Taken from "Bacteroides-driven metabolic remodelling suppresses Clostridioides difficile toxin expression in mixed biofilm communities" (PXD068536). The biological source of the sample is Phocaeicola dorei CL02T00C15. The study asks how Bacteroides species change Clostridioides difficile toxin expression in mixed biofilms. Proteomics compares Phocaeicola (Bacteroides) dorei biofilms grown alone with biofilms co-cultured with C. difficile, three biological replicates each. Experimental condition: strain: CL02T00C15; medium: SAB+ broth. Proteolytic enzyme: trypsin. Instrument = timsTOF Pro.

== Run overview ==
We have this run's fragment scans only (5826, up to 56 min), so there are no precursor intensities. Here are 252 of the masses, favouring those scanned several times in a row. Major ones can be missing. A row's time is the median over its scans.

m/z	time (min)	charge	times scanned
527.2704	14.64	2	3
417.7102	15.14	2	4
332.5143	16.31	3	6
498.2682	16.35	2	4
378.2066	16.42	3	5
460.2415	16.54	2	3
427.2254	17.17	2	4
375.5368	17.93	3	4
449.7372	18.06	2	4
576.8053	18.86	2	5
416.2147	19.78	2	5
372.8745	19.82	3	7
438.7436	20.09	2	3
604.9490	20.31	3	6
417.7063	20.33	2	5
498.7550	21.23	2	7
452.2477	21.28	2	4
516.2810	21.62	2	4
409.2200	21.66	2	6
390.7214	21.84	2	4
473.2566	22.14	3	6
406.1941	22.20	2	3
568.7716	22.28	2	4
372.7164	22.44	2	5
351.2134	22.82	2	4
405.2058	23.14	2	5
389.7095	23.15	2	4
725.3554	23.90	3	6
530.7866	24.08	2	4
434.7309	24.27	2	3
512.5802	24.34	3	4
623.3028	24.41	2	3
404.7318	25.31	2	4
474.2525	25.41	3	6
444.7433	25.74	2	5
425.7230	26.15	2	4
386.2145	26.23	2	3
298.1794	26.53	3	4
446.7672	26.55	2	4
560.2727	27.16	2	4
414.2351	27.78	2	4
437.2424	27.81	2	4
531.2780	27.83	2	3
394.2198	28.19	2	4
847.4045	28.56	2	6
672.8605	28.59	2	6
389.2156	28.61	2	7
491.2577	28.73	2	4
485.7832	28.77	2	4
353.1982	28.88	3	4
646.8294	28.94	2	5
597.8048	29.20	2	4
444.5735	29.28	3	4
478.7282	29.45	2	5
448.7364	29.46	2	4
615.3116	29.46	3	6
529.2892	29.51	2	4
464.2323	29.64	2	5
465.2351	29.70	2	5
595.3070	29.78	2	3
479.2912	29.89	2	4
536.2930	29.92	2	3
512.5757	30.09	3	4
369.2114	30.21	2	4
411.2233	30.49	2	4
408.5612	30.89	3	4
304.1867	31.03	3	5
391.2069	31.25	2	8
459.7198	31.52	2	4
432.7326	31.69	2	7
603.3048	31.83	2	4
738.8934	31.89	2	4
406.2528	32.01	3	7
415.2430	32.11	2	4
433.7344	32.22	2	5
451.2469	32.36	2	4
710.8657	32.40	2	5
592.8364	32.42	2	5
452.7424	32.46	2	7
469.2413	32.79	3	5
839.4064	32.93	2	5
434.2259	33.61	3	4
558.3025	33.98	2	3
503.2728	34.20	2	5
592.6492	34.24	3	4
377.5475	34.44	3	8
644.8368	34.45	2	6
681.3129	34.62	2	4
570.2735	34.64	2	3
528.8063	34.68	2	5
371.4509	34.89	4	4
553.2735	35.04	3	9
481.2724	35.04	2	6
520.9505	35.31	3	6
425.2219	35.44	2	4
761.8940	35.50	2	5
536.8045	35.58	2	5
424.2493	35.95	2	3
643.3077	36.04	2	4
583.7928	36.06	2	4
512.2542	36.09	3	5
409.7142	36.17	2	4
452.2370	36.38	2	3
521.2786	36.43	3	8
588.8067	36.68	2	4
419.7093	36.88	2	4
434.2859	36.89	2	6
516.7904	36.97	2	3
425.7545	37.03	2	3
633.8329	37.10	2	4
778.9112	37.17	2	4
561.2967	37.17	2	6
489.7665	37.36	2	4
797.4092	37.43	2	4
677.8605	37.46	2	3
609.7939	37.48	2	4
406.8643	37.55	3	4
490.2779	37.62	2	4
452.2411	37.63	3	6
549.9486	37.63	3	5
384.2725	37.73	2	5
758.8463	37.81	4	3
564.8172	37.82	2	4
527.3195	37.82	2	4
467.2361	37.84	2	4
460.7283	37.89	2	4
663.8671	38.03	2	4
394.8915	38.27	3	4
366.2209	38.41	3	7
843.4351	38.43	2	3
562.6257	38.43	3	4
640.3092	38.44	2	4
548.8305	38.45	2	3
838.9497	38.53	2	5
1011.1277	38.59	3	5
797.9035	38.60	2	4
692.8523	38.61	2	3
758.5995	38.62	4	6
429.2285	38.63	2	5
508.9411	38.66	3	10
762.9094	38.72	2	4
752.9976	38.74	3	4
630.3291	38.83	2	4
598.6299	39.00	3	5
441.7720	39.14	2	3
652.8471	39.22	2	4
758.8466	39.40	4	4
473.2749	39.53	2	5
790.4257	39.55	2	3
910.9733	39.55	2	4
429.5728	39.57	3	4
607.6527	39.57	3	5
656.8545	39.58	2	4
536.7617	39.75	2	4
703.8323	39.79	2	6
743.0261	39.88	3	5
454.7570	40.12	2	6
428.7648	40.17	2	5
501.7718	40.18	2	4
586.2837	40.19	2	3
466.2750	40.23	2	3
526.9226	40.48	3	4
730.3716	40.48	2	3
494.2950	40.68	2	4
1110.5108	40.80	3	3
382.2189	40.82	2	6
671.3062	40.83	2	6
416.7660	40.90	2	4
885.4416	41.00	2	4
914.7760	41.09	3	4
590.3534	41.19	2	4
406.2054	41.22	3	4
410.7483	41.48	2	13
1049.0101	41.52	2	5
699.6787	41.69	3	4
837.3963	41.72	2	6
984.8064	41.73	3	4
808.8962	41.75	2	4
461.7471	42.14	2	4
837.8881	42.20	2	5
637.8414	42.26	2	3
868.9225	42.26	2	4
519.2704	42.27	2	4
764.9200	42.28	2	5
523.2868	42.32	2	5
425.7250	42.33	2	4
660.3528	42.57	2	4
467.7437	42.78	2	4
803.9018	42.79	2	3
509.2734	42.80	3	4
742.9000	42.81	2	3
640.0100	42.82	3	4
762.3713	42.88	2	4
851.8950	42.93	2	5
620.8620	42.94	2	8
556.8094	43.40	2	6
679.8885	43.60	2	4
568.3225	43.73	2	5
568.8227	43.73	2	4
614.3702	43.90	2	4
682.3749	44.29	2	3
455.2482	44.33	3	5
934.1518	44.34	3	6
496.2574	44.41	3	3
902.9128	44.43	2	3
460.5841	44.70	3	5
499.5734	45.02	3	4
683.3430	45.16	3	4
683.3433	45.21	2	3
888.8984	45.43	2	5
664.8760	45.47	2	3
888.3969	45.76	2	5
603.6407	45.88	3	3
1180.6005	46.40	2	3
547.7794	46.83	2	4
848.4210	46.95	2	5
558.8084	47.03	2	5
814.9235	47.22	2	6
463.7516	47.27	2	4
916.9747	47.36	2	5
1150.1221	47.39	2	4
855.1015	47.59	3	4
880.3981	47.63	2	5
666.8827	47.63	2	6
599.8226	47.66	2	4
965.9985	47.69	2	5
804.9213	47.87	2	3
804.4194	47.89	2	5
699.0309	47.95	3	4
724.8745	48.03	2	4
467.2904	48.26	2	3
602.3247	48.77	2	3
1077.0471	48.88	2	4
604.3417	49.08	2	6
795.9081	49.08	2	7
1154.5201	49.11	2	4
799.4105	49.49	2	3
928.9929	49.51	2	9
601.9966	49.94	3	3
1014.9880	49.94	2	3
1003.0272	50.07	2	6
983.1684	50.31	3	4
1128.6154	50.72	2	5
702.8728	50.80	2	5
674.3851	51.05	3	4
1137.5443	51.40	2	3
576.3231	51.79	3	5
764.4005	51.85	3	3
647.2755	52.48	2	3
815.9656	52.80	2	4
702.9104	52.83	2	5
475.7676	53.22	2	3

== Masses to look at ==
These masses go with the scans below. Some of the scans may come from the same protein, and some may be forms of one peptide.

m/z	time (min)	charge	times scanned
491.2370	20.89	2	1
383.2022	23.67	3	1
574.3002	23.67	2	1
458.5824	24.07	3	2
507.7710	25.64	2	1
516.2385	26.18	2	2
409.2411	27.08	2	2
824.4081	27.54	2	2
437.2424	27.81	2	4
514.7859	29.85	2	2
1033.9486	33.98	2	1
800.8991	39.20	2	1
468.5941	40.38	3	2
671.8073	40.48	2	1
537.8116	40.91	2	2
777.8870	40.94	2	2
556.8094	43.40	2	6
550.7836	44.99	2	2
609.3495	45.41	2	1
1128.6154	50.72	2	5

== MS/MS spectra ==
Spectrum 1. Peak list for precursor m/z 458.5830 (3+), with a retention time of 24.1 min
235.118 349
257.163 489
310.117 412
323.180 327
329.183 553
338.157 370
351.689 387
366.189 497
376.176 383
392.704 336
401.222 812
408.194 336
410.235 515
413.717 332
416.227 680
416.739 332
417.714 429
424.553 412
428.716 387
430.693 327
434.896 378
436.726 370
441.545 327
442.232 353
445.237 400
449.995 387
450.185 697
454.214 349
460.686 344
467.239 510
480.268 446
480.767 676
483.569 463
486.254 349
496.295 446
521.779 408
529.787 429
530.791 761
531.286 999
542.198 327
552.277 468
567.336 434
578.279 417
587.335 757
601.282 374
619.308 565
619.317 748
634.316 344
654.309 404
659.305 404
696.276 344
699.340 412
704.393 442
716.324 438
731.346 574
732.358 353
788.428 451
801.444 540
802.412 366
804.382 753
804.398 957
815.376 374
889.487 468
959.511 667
Top hit: AELTASPHAALHR
Conf.: confident
Next best: nothing close
Peak annotations:
401.22 y7 2+
480.27 y9 2+
486.25 b5
496.30 y4
521.78 y10-H2O 2+
530.79 y10 2+
567.34 y5
587.34 y11 2+
704.39 y6
801.44 y7
959.51 y9

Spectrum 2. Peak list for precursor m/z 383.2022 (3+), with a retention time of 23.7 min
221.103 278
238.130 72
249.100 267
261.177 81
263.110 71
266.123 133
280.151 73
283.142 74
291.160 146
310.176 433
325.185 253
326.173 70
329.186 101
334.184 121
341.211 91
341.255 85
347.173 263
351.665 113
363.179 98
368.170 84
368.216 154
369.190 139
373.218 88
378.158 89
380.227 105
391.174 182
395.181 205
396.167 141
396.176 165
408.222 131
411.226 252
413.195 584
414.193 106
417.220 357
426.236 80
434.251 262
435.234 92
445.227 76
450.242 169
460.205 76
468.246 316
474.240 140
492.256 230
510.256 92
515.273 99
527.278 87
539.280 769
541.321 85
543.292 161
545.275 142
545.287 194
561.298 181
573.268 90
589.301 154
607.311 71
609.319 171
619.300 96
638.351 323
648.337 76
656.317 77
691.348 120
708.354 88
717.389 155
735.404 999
Top hit: FQHPVAGTYK
Conf.: confident
Next best: nothing close
Peak annotations:
238.13 int(QH-CO)
266.12 int(QH)
310.18 y2
325.19 int(PVAG)
363.18 int(QHP)
369.19 b7 2+
395.18 b3-H2O
396.17 b3-NH3
411.23 y3
413.20 b3
426.24 int(PVAGT)
450.24 y4-H2O
468.25 y4
492.26 y9-NH3 2+
510.26 b4
539.28 y5
589.30 int(PVAGTY)
609.32 b5
638.35 y6
717.39 y7-H2O
735.40 y7

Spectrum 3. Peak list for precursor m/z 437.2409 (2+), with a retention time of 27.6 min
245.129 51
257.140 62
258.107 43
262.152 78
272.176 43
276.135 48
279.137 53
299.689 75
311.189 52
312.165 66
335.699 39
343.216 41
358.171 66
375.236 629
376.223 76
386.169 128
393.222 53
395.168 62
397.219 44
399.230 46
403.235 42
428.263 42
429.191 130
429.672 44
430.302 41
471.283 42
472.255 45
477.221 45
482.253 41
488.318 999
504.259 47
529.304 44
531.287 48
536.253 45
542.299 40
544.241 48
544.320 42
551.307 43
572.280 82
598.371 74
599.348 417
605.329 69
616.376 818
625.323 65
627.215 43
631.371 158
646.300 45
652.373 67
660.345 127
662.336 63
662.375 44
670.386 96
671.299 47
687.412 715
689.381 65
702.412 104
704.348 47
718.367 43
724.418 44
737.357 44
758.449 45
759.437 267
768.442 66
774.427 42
Top hit: DAAQIISR
Conf.: confident
Next best: nothing close
Peak annotations:
258.11 b3
262.15 y2
299.69 y5-H2O 2+
335.70 y6-NH3 2+
358.17 a4
375.24 y3
386.17 b4
488.32 y4
598.37 y5-H2O
599.35 y5-NH3
616.38 y5
670.39 y6-NH3
687.41 y6
758.45 y7

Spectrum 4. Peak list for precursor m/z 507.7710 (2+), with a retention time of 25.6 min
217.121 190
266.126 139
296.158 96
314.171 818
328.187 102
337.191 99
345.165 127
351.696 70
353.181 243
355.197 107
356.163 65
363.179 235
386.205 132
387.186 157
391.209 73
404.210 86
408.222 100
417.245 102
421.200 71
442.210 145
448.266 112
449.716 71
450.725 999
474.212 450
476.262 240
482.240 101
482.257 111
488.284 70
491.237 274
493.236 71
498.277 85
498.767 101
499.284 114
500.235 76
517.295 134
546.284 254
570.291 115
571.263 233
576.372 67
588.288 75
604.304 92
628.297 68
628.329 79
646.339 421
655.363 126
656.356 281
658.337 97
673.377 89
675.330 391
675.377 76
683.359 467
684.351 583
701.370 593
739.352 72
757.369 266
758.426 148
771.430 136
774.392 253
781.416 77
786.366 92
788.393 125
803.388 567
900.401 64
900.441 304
Top hit: none found
Part of the spectrum fits: IPQEEIER, charge 2, m/z 507.27; its peaks: y3 417.25, y4 546.28, y5 675.33, y6 803.39, y7 900.44

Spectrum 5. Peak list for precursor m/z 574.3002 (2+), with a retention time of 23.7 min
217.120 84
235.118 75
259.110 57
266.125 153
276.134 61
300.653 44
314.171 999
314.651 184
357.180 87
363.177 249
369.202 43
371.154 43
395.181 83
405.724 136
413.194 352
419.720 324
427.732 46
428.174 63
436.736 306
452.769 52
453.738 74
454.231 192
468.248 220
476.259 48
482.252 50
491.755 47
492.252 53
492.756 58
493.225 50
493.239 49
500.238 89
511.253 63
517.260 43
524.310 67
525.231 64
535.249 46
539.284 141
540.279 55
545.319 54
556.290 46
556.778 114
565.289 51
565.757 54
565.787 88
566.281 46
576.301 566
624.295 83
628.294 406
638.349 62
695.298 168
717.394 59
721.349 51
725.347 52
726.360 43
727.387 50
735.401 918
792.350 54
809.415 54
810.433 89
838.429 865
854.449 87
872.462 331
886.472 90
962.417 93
Same neutral mass as scan 2, in a different charge state and at about the same time. Shared peaks include scan 2's b3, y4, y5, y6 and y7.
Top hit: FQHPVAGTYK
Conf.: confident
Next best: nothing close
Peak annotations:
235.12 int(HP)
259.11 b2-NH3
266.13 int(QH)
276.13 b2
363.18 int(QHP)
395.18 b3-H2O
413.19 b3
419.72 b8 2+
427.73 y8-H2O 2+
436.74 y8 2+
468.25 y4
491.76 y9-H2O 2+
492.25 y9-NH3 2+
492.76 y9-NH3 2+ iso1
493.23 b4-NH3
539.28 y5
565.29 p-H2O 2+
565.79 p-NH3 2+
638.35 y6
717.39 y7-H2O
735.40 y7
810.43 a8
838.43 b8
854.45 y8-H2O
872.46 y8

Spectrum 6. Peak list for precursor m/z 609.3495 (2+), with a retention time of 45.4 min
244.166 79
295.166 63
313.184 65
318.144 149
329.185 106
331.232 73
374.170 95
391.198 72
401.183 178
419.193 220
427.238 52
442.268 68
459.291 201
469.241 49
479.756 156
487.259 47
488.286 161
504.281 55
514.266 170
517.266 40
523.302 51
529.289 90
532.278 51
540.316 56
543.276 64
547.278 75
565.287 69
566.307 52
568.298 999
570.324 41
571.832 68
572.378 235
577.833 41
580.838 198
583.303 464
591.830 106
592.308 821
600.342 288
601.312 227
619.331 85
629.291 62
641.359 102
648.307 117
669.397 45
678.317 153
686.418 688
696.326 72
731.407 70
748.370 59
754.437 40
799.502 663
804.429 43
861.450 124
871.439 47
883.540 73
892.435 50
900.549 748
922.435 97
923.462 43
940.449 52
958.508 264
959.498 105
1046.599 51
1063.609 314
Top hit: GPYTLNLQALK
Conf.: confident
Next best: nothing close
Peak annotations:
313.18 int(LQA)
318.14 b3
331.23 y3
391.20 a4
401.18 b4-H2O
419.19 b4
442.27 y4-NH3
459.29 y4
504.28 a5
514.27 b5-H2O
523.30 y9-H2O 2+
532.28 b5
571.83 y10-H2O 2+
572.38 y5
580.84 y10 2+
600.34 p-H2O 2+
629.29 b6-NH3
669.40 y6-NH3
686.42 y6
799.50 y7
900.55 y8
958.51 b9
1046.60 y9-NH3
1063.61 y9

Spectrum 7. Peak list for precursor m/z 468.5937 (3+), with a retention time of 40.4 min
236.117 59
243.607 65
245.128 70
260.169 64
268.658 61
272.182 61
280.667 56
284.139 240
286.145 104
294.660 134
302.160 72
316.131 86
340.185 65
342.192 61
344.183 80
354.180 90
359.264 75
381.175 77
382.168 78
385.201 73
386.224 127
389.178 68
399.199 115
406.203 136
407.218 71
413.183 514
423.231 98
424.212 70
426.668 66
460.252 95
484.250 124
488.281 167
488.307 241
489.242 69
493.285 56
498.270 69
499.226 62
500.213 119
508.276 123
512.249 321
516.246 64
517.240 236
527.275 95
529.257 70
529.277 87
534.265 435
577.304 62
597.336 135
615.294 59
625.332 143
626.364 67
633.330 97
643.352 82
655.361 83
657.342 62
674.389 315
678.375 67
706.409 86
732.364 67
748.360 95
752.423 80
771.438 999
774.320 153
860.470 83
Top hit: YKNQVPWEVIK
Conf.: confident
Next best: nothing close
Peak annotations:
359.26 y3
386.22 y6 2+
389.18 b3-NH3
406.20 b3
413.18 int(PWE)
488.31 y4
512.25 int(VPWE)
517.24 b4-NH3
534.27 b4
625.33 int(PWEVI)
633.33 b5
674.39 y5
771.44 y6

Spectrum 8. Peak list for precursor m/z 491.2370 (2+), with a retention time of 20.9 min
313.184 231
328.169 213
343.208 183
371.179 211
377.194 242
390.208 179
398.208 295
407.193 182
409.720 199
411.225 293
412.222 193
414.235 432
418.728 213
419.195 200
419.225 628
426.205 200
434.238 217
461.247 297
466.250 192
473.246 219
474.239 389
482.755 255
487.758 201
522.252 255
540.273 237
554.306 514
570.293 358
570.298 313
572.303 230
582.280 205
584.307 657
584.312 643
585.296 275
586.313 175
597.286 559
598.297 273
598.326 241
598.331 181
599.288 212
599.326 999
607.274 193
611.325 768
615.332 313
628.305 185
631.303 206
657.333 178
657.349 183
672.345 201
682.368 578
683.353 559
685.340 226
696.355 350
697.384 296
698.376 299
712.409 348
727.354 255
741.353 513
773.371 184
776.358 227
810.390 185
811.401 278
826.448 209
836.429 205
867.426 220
Top hit: NGNVGETYK
Conf.: probable
Next best: nothing close
Peak annotations:
411.23 y3
522.25 y4-H2O
540.27 y4
597.29 y5
696.36 y6
810.39 y7
867.43 y8

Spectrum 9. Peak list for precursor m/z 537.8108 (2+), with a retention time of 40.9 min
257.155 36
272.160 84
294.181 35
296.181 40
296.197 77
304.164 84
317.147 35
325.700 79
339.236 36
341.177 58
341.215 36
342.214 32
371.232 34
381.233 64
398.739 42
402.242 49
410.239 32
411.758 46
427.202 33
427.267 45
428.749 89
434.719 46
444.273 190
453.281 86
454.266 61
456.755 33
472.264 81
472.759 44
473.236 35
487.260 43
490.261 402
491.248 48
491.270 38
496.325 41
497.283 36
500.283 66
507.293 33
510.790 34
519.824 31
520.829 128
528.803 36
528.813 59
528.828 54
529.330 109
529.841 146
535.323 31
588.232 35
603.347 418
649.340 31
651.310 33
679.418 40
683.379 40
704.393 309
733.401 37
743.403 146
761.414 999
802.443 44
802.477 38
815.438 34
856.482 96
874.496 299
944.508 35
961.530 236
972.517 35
Top hit: LSLGTISVER
Conf.: confident
Next best: nothing close
Peak annotations:
272.16 int(LGT)
296.20 b3-H2O
304.16 y2
371.23 b4
428.75 y8-H2O 2+
454.27 b5-H2O
472.26 y9-H2O 2+
472.76 y9-NH3 2+
473.24 y4-NH3
490.26 y4
528.80 p-H2O 2+
603.35 y5
704.39 y6
743.40 y7-H2O
761.41 y7
856.48 y8-H2O
874.50 y8
944.51 y9-NH3
961.53 y9

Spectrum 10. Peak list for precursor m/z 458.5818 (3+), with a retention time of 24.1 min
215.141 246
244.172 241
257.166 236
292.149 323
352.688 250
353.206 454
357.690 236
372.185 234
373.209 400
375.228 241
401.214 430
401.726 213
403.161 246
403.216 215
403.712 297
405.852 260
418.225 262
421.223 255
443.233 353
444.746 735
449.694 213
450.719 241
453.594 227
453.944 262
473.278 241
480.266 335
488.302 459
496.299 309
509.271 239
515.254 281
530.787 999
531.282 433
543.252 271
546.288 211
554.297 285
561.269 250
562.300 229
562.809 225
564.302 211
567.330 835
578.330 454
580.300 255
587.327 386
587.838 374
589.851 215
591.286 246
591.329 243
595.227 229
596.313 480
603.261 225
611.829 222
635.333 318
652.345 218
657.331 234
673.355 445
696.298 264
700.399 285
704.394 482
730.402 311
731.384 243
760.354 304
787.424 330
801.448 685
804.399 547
The same precursor as scan 1 and at about the same time. The peaks in common include that scan's y4, y5, y6, y7, y9 2+, y10 2+ and y11 2+.
Top hit: AELTASPHAALHR
Conf.: confident
Next best: nothing close
Peak annotations:
373.21 int(LTAS)
444.75 y8 2+
480.27 y9 2+
496.30 y4
530.79 y10 2+
567.33 y5
587.33 y11 2+
704.39 y6
801.45 y7

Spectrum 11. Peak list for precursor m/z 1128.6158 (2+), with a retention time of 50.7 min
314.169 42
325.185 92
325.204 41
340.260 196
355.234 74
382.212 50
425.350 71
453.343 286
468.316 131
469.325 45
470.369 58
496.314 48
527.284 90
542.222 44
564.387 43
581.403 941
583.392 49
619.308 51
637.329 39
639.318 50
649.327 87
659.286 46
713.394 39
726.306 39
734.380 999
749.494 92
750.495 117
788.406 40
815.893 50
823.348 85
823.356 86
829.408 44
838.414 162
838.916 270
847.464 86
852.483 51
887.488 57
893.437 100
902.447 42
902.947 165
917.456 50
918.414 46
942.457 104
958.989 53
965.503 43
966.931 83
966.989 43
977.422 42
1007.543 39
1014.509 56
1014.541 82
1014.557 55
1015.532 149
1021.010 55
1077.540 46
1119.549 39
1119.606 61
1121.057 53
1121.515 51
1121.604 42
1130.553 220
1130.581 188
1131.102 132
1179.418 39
Top hit: LILLQPATATDNSAIPYAIDR
Conf.: probable
Next best: nothing close
Peak annotations:
340.26 b3
355.23 int(LLQ)
425.35 a4
453.34 b4
468.32 int(ILLQ)
581.40 b5
637.33 y5
734.38 y6
749.49 b7
829.41 y16-H2O 2+
838.41 y16 2+
838.92 y16 2+ iso1
847.46 y7
893.44 y17-H2O 2+
902.45 y17 2+
958.99 y18 2+
1015.53 y19 2+
1119.61 p-H2O 2+

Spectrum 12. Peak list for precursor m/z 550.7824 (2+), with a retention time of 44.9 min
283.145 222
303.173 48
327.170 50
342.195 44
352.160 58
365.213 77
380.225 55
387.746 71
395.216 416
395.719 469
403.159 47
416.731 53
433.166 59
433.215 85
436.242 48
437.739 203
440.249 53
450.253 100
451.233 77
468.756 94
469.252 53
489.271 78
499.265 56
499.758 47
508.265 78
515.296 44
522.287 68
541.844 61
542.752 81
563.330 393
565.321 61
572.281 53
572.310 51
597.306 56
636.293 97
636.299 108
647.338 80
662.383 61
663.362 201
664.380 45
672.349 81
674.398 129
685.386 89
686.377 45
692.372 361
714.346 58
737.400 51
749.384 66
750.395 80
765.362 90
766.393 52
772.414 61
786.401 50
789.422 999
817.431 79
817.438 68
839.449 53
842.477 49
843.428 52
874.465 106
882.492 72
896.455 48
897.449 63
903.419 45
Top hit: GFFLM(+15.99)VEGGK
Conf.: probable
Next best: nothing close
Peak annotations:
352.16 b3
489.27 y5
636.30 y6
685.39 y7-CH4SO
749.38 y7
896.46 y8

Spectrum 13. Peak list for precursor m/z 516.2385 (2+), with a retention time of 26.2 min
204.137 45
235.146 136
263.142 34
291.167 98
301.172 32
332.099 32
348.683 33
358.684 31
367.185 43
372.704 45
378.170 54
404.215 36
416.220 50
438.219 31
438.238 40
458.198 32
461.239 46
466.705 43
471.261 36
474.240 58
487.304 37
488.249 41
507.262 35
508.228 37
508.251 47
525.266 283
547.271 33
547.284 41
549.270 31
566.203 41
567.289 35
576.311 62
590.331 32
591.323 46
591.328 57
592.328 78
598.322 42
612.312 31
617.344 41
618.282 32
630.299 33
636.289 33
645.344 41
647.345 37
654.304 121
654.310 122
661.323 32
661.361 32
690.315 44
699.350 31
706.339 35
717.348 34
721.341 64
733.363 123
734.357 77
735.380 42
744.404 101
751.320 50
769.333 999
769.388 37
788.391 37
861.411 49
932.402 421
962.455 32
Top hit: VYDESFSGK
Conf.: confident
Next best: nothing close
Peak annotations:
204.14 y2
235.15 a2
263.14 b2
291.17 y3
378.17 b3
438.24 y4
458.20 y8-NH3 2+
466.71 y8 2+
507.26 y5-H2O
525.27 y5
636.29 y6-H2O
654.31 y6
751.32 y7-H2O
769.33 y7
932.40 y8

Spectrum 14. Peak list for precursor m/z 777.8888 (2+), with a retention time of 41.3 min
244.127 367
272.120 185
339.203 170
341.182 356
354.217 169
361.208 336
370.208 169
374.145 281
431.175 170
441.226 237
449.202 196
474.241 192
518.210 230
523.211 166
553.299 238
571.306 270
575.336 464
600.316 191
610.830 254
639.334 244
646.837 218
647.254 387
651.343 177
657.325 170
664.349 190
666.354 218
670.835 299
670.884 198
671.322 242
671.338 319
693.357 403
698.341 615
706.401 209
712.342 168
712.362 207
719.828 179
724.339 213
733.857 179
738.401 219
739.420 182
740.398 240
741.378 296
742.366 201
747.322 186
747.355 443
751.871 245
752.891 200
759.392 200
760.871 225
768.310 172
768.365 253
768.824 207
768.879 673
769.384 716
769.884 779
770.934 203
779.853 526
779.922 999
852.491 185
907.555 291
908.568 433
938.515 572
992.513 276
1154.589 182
Top hit: AAGSNSESLYTLVDK
Conf.: probable
Next best: nothing close
Peak annotations:
244.13 y2-H2O
361.21 y3
575.34 y5
733.86 y14-NH3 2+
738.40 y6
742.37 y14 2+
768.88 p-H2O 2+
769.38 p-H2O 2+ iso1
769.88 p-H2O 2+ iso2
938.52 y8
1154.59 y10

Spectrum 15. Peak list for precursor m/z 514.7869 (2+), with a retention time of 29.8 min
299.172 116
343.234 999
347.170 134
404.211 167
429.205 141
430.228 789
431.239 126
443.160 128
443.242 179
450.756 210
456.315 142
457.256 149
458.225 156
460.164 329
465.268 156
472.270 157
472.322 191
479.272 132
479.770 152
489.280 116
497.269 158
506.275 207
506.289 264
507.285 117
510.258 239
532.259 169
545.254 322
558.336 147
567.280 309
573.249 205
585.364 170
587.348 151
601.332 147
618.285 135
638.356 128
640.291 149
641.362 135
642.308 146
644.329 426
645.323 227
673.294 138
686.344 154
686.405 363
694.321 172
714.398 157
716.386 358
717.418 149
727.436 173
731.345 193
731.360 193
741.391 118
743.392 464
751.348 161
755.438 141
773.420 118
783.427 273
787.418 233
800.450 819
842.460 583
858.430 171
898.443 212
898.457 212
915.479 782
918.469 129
Top hit: IDNTEIPVK
Conf.: confident
Next best: nothing close
Peak annotations:
343.23 y3
456.32 y4
458.23 int(NTEI)
460.16 int(DNTE)
506.28 p-NH3 2+
545.25 a5
573.25 b5
585.36 y5
686.34 b6
686.41 y6
783.43 y7-NH3
800.45 y7
898.46 y8-NH3
915.48 y8

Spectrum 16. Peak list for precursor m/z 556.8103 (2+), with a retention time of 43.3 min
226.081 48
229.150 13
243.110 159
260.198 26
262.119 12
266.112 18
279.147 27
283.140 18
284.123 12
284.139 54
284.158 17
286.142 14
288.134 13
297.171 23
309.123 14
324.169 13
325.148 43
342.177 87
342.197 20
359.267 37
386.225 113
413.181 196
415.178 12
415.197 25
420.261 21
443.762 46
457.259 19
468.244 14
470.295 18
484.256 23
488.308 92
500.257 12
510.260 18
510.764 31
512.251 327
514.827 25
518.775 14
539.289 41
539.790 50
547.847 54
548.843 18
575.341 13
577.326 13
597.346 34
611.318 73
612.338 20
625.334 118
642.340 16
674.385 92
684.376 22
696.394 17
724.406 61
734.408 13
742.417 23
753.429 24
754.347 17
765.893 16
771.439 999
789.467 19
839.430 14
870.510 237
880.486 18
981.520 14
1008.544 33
Compared with scan 7, the neutral mass is about 291.15 Da lighter. Recurring here: that scan's y3, y4, y5, y6 and y6 2+. Shifted by that mass: that scan's b4 to 243.11 (b2 here), b5 to 342.18 (b3 here).
Top hit: NQVPWEVIK
Conf.: confident
Next best: nothing close
Peak annotations:
226.08 b2-NH3
243.11 b2
260.20 y2
284.14 int(PW)
324.17 b3-H2O
325.15 b3-NH3
342.18 b3
359.27 y3
386.23 y6 2+
413.18 int(PWE)
415.20 int(WEV)
470.30 y4-H2O
488.31 y4
512.25 int(VPWE)
625.33 int(PWEVI)
674.39 y5
753.43 y6-H2O
754.35 b6
771.44 y6
870.51 y7

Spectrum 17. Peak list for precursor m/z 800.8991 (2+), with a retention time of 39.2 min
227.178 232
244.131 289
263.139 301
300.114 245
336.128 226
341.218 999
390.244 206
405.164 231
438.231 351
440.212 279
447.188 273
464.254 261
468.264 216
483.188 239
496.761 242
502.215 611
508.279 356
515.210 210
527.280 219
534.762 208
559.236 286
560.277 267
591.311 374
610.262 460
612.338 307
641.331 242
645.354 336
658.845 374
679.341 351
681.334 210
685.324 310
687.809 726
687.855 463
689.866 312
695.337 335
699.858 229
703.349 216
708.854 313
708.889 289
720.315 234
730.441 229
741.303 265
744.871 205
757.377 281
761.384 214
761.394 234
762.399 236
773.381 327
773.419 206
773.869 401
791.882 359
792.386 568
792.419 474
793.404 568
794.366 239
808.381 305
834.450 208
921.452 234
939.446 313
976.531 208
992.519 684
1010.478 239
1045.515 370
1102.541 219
Top hit: YVDSITLNGEPYTK via the M+1 peak
Conf.: possible
Next best: nothing close
Peak annotations:
263.14 b2
447.19 b4-H2O
508.28 y4
560.28 b5-H2O
679.34 b6
791.88 p-NH3 2+
792.39 p-NH3 2+ iso1
792.42 b7
808.38 y7
921.45 y8

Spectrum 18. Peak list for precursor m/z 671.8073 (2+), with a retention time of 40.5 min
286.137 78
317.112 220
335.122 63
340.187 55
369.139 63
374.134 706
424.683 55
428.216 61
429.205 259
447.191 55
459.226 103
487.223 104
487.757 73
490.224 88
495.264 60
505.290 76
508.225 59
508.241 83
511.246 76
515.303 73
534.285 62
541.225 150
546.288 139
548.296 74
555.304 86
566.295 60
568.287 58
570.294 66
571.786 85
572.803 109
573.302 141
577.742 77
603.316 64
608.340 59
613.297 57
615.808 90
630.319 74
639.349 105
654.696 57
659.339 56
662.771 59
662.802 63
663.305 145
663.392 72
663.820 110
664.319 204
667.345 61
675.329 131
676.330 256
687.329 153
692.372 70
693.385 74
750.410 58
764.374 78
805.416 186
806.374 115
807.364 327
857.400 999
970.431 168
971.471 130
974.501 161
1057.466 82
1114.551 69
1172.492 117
Top hit: no confident match

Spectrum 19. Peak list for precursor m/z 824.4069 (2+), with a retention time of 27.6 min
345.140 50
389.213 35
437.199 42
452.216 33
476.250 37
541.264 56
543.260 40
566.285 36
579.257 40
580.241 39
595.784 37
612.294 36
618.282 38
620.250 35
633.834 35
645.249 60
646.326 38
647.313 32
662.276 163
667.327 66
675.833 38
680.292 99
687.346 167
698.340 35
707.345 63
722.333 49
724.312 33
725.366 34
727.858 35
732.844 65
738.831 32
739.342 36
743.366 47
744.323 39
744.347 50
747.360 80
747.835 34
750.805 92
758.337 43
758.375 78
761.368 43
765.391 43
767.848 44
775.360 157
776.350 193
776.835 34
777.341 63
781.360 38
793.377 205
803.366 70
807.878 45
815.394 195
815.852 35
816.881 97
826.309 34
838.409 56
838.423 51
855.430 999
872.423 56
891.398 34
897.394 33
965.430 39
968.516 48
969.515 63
Top hit: YATENTIPAPNSNQK
Conf.: confident
Next best: nothing close
Peak annotations:
345.14 int(TEN)
389.21 y3
476.25 y4
662.28 b6-H2O
680.29 b6
687.35 y6
698.34 y13-H2O 2+
707.35 y13 2+
758.38 y7
775.36 b7-H2O
776.35 b7-NH3
793.38 b7
815.39 p-H2O 2+
838.41 y8-NH3
855.43 y8
872.42 b8-H2O
968.52 y9

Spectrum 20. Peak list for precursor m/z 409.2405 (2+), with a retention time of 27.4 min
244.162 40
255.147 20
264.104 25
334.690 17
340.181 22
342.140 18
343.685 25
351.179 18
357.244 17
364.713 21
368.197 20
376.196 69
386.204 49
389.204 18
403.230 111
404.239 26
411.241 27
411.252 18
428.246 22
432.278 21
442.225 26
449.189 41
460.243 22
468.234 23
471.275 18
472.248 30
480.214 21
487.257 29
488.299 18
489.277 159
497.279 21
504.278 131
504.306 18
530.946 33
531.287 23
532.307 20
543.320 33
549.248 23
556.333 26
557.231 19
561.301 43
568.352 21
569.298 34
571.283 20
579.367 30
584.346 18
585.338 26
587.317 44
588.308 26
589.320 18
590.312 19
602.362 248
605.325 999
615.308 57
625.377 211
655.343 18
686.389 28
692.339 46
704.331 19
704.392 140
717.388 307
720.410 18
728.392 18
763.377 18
Top hit: LVTTLDR
Conf.: probable
Next best: nothing close
Peak annotations:
386.20 y3-NH3
403.23 y3
487.26 y4-NH3
504.28 y4
587.32 y5-H2O
588.31 y5-NH3
605.33 y5
686.39 y6-H2O
704.39 y6

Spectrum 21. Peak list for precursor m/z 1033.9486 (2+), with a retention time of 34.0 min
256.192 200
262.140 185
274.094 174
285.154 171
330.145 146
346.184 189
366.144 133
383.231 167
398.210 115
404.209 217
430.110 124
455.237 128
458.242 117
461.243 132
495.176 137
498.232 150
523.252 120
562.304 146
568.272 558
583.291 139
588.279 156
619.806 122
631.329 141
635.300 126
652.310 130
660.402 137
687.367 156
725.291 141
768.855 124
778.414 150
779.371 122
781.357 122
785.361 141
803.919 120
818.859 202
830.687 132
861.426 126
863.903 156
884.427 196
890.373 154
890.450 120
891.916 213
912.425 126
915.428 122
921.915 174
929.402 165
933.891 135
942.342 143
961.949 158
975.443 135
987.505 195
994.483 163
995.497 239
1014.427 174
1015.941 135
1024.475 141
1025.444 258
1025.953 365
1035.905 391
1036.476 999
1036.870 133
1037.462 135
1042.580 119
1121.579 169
Top hit: ISSLTEEDNDESWNTGNR
Conf.: possible
Next best: nothing close
Peak annotations:
346.18 y3
383.23 b4-H2O
631.33 b6
890.37 y15 2+
933.89 y16 2+
1025.44 p-NH3 2+
1025.95 p-NH3 2+ iso1

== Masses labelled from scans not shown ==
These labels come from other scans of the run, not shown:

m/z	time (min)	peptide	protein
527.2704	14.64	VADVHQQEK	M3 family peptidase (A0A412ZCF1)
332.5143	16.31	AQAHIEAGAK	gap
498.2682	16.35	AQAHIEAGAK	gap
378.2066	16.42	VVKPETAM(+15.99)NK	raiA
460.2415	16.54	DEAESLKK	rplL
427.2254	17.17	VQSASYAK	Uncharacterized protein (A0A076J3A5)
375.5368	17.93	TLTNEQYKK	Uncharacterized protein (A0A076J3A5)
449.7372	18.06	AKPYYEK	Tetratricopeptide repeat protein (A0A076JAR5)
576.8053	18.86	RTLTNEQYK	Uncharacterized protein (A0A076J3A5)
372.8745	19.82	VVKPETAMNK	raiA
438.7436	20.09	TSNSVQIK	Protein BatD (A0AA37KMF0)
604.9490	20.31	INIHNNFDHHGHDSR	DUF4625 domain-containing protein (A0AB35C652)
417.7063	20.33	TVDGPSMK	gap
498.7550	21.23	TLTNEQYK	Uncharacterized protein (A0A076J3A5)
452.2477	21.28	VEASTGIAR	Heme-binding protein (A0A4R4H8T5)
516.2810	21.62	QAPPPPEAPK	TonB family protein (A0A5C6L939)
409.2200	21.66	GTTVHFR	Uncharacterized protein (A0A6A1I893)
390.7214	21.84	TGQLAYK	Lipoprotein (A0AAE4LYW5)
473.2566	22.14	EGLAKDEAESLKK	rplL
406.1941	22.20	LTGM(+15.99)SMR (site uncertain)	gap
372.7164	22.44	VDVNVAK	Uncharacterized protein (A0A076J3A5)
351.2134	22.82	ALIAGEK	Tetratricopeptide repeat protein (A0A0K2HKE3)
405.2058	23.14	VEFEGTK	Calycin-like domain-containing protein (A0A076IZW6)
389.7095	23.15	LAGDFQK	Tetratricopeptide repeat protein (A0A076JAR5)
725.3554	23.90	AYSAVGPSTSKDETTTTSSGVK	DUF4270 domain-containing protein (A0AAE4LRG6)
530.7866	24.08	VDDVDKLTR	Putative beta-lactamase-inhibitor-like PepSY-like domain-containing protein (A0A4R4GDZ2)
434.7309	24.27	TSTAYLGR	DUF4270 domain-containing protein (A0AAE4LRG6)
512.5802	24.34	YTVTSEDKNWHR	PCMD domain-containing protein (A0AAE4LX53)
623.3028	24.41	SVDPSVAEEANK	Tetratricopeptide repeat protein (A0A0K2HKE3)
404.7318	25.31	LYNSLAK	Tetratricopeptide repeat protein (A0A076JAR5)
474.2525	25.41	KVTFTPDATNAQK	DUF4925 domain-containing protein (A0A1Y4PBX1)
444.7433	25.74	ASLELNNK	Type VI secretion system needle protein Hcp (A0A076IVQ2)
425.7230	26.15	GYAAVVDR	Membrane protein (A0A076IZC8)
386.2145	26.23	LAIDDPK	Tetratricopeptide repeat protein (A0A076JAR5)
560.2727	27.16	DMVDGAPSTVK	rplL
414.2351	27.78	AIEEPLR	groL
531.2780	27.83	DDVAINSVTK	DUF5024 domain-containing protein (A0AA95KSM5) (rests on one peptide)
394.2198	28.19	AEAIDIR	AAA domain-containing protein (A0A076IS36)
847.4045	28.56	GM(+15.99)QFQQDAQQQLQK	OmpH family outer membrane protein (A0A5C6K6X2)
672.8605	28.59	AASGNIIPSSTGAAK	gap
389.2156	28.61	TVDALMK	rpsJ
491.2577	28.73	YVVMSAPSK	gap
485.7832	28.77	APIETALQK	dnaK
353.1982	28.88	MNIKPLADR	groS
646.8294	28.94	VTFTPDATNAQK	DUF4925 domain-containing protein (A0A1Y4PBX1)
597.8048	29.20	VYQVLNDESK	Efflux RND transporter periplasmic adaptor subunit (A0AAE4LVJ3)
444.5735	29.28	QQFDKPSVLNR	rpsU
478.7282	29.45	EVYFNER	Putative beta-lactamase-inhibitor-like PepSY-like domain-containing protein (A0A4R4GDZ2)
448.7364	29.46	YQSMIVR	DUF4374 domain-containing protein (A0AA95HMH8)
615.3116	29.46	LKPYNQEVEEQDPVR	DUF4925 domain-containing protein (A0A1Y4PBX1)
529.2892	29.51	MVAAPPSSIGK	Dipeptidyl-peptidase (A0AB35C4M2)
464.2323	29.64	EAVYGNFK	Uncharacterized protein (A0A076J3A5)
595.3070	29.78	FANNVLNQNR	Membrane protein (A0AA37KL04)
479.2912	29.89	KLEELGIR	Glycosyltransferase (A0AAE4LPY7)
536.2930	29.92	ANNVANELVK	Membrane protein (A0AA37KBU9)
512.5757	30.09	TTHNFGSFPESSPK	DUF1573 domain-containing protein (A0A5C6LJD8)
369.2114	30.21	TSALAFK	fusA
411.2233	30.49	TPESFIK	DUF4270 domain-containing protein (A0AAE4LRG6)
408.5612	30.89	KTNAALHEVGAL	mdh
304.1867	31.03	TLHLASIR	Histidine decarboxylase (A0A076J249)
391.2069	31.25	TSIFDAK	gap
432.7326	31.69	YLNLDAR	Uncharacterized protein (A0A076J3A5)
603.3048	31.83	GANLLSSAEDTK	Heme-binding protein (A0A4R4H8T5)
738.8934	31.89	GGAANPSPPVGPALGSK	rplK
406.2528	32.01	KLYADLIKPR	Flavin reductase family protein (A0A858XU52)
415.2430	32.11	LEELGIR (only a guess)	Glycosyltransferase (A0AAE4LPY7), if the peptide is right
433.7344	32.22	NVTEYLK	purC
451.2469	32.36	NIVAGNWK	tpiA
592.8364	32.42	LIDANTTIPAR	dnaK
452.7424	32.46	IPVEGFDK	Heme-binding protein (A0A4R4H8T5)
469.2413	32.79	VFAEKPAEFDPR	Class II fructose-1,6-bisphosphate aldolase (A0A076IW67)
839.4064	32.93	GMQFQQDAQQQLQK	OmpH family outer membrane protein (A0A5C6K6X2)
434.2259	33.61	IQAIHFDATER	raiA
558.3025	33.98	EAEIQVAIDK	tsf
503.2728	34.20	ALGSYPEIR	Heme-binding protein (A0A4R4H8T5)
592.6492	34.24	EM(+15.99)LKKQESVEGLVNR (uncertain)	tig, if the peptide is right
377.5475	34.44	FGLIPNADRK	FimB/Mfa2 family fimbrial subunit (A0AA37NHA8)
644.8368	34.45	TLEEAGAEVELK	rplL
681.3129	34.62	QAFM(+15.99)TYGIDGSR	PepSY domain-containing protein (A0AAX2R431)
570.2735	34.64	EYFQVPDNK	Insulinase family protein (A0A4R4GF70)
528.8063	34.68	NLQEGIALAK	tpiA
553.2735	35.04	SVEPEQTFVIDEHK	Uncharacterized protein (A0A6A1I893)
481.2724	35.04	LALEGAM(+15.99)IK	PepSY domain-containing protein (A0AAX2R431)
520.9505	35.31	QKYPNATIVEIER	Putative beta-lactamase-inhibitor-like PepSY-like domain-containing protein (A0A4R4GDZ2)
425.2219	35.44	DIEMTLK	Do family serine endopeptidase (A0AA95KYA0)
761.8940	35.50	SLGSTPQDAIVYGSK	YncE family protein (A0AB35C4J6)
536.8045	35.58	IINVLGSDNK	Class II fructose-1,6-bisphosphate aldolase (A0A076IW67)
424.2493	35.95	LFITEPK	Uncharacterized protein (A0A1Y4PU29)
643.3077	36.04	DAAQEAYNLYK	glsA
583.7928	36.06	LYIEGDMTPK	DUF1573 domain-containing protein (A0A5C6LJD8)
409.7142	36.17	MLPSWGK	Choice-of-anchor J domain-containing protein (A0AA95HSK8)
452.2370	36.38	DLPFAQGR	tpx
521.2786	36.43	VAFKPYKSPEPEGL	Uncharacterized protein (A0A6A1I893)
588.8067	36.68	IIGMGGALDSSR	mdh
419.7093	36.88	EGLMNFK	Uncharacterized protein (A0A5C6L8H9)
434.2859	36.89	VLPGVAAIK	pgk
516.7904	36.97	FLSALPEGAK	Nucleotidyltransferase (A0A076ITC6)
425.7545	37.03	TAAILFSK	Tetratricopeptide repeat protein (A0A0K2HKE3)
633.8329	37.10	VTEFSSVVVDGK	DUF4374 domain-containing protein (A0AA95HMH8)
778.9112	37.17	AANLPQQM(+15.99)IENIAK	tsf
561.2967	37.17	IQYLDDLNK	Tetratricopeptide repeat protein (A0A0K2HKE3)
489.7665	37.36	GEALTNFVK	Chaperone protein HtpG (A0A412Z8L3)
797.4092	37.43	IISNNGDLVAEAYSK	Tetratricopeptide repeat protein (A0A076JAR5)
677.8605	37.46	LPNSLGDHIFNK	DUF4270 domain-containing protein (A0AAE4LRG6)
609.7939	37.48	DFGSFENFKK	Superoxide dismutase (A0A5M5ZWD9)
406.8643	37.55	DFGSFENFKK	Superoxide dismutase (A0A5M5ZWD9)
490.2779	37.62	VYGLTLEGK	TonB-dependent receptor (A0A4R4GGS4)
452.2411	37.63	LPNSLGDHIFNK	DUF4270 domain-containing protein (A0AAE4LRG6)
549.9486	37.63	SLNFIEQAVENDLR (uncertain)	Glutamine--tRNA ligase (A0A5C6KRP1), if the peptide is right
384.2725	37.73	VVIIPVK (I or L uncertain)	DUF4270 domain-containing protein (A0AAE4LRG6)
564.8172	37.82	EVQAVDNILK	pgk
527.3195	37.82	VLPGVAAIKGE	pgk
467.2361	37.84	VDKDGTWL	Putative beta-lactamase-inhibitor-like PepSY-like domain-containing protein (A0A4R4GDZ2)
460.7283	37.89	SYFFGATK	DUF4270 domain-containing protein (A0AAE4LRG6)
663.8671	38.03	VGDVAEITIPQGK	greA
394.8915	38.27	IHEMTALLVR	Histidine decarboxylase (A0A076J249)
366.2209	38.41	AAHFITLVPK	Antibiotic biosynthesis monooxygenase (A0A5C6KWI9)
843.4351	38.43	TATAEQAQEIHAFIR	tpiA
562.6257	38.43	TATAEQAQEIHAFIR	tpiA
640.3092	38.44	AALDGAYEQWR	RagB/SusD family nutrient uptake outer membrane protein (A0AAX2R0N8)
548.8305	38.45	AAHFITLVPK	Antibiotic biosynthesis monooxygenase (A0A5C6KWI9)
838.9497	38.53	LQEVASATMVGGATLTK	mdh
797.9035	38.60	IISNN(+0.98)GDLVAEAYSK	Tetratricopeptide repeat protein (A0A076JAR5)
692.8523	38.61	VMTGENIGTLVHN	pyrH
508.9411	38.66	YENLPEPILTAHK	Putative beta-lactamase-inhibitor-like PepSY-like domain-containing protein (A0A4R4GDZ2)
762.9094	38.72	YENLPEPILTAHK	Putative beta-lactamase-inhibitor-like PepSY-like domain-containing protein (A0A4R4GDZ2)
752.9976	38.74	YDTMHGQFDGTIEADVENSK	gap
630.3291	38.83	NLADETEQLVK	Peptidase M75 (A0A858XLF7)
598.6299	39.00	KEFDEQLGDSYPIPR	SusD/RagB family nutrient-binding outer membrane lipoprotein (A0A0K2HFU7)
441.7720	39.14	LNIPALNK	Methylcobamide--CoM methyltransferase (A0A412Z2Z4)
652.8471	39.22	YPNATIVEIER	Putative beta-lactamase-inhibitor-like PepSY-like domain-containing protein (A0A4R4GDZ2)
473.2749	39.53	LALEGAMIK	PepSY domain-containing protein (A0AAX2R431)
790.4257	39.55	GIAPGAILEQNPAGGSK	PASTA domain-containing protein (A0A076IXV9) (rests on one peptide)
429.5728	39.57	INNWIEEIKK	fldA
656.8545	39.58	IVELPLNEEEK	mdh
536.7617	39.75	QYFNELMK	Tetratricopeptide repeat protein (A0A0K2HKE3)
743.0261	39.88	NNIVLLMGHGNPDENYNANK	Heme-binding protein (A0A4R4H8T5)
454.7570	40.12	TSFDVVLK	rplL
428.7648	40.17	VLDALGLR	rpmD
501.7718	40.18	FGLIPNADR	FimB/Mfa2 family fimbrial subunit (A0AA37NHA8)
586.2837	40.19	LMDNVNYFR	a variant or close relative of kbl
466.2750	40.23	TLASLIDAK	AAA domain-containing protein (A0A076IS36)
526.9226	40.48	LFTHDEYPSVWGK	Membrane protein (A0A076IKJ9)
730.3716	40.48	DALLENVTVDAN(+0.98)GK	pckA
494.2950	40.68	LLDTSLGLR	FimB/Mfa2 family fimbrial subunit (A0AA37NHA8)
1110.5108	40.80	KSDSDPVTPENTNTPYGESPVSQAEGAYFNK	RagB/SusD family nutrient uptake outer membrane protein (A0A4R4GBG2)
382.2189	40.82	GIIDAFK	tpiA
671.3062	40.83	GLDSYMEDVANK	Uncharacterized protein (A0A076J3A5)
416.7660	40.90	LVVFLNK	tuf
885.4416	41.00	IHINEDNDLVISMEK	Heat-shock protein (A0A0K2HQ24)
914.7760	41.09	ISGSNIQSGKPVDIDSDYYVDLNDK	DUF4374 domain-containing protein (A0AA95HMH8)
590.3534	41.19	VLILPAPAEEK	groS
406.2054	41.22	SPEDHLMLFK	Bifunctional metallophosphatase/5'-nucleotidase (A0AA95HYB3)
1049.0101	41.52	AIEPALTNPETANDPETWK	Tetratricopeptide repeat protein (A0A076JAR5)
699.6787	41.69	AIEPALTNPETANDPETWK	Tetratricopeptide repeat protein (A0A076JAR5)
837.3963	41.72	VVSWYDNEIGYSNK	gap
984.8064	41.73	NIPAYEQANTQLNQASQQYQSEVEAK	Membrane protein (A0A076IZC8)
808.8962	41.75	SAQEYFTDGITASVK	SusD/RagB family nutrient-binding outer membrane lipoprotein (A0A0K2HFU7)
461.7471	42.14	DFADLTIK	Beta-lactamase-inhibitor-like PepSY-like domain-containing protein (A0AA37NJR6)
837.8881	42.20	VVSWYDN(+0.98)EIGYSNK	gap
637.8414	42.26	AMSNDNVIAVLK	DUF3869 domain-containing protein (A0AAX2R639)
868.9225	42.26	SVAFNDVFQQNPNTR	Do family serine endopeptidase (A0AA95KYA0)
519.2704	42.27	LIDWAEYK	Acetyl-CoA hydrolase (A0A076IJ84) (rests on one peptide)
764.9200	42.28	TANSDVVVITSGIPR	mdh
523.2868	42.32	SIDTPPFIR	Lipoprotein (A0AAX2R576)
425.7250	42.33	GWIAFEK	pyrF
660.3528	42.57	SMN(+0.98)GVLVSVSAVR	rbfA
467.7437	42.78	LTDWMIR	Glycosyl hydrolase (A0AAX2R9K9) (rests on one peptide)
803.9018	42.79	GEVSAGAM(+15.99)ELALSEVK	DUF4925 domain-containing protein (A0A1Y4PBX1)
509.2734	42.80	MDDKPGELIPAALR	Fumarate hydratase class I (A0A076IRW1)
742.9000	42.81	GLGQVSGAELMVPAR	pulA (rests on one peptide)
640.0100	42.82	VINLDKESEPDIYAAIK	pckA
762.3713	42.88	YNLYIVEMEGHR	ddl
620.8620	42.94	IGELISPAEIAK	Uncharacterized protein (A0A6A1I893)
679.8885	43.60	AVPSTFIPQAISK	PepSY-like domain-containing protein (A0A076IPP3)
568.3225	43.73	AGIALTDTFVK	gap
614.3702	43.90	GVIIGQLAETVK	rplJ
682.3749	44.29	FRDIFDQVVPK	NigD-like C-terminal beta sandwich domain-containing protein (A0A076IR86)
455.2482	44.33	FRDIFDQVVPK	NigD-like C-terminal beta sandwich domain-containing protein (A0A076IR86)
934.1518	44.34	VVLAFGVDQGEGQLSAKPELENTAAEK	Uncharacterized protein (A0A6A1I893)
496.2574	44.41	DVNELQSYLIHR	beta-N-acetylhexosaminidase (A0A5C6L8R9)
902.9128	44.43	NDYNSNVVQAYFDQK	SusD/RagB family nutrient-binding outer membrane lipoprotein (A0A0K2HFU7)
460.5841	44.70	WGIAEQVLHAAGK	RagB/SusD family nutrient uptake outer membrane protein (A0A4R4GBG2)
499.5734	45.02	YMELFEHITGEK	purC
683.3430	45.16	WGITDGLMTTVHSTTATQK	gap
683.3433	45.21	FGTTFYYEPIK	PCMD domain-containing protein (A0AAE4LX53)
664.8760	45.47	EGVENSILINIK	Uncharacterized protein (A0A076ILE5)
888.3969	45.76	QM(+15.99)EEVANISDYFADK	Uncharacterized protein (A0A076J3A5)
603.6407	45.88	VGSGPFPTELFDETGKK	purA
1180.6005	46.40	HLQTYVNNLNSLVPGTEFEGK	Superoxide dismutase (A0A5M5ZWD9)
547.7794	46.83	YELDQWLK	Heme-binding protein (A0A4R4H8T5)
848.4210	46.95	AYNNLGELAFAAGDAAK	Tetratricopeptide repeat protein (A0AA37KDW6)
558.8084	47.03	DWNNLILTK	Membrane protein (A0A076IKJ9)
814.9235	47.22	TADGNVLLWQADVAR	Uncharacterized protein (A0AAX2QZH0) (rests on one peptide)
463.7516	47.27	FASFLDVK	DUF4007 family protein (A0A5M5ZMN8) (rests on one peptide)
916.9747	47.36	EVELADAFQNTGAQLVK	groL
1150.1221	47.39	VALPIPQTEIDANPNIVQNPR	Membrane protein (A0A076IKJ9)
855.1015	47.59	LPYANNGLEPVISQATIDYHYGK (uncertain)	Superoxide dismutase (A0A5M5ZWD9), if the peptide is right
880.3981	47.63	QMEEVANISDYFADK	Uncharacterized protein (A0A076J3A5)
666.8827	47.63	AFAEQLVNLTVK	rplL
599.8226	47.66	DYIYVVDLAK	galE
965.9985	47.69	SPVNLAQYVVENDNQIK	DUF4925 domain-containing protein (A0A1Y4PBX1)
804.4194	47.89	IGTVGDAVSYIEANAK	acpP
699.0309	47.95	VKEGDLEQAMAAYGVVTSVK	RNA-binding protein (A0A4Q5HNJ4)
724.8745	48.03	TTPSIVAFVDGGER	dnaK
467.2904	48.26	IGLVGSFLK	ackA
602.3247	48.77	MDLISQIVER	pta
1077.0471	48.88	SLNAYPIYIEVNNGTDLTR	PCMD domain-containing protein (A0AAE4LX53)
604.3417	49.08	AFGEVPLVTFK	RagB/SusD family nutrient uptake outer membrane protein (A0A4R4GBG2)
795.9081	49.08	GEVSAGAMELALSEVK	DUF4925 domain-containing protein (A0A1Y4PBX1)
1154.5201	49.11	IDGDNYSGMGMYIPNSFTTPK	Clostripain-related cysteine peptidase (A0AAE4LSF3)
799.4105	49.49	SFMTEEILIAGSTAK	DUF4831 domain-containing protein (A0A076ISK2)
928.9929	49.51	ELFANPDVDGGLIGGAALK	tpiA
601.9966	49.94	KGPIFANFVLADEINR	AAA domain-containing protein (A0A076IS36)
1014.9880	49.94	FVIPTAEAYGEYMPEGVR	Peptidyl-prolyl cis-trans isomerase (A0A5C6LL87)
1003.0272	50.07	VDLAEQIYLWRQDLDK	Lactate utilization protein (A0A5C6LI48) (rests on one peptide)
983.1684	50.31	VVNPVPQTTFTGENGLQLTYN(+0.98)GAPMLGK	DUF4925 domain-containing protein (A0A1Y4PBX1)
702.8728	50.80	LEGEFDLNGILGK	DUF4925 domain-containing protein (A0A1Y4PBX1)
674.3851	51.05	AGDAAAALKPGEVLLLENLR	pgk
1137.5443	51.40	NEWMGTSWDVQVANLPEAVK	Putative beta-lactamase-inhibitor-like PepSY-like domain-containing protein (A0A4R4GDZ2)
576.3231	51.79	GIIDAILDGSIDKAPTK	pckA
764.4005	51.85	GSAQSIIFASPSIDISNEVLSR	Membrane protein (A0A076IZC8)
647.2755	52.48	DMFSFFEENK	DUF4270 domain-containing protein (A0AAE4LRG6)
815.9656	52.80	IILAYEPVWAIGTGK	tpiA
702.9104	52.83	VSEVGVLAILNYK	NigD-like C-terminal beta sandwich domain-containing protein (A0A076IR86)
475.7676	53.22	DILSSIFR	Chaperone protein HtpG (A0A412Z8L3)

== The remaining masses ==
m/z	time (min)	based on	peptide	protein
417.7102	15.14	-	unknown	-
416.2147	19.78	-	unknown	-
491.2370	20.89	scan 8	NGNVGETYK	Mfa1 family fimbria major subunit (A0A0K2HG61)
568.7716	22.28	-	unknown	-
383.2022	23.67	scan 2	FQHPVAGTYK	GGGtGRT protein (A0A076J6W1)
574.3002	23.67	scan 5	FQHPVAGTYK	GGGtGRT protein (A0A076J6W1)
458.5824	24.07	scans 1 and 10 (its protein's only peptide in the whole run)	AELTASPHAALHR	Glycoside hydrolase family 92 protein (A0A6L3J4M0) (rests on one peptide)
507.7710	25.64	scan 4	unknown	-
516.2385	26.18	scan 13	VYDESFSGK	Alkaline phosphatase (A0A076J593)
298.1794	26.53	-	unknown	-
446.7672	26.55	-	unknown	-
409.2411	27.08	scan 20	LVTTLDR	Mfa1 family fimbria major subunit (A0A0K2HG61)
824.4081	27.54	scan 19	YATENTIPAPNSNQK	Mfa1 family fimbria major subunit (A0A0K2HG61)
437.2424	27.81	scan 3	DAAQIISR	GGGtGRT protein (A0A076J6W1)
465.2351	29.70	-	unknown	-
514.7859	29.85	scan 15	IDNTEIPVK	Alkaline phosphatase (A0A076J593)
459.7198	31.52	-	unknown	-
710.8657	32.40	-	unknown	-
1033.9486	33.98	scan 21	ISSLTEEDNDESWNTGNR (uncertain)	Mfa1 family fimbria major subunit (A0A0K2HG61), if the peptide is right
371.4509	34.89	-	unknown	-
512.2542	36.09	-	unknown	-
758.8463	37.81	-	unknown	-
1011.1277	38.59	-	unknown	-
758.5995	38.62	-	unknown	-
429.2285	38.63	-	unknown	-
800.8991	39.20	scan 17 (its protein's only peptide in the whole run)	YVDSITLNGEPYTK via the M+1 peak (only a guess)	Glycoside hydrolase family 92 protein (A0A6L3J4M0), if the peptide is right (rests on one peptide)
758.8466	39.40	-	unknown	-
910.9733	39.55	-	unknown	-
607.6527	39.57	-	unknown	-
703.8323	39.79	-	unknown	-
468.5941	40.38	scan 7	YKNQVPWEVIK	Alkaline phosphatase (A0A076J593)
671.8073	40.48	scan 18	unknown	-
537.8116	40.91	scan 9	LSLGTISVER	Mfa1 family fimbria major subunit (A0A0K2HG61)
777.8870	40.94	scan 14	AAGSNSESLYTLVDK	Alkaline phosphatase (A0A076J593)
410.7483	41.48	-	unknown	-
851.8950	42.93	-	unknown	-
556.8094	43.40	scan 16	NQVPWEVIK	Alkaline phosphatase (A0A076J593)
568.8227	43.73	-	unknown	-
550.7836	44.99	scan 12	GFFLM(+15.99)VEGGK	Alkaline phosphatase (A0A076J593)
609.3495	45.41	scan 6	GPYTLNLQALK	Alkaline phosphatase (A0A076J593)
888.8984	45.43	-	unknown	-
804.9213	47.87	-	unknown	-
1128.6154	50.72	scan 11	LILLQPATATDNSAIPYAIDR	Alkaline phosphatase (A0A076J593)

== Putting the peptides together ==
- Scans 2, 3 and 5: 2 peptides of GGGtGRT protein (CE91St7_28110, A0A076J6W1). These scans cover residues 162-169 and 237-246 of its 336 residues.
- Scans 6, 7, 11, 12, 13, 14, 15 and 16: 8 peptides of Alkaline phosphatase (CE91St7_17640, A0A076J593). These scans cover residues 177-191, 213-233, 258-267, 323-333, 353-363, 389-397 and 454-462 of its 472 residues.
- Scans 8, 9, 19 and 20: 4 peptides of Mfa1 family fimbria major subunit (E1J06_19770, A0A0K2HG61). These scans cover residues 112-118, 202-211, 292-300 and 348-362 of its 538 residues. Scan 21 may belong here too.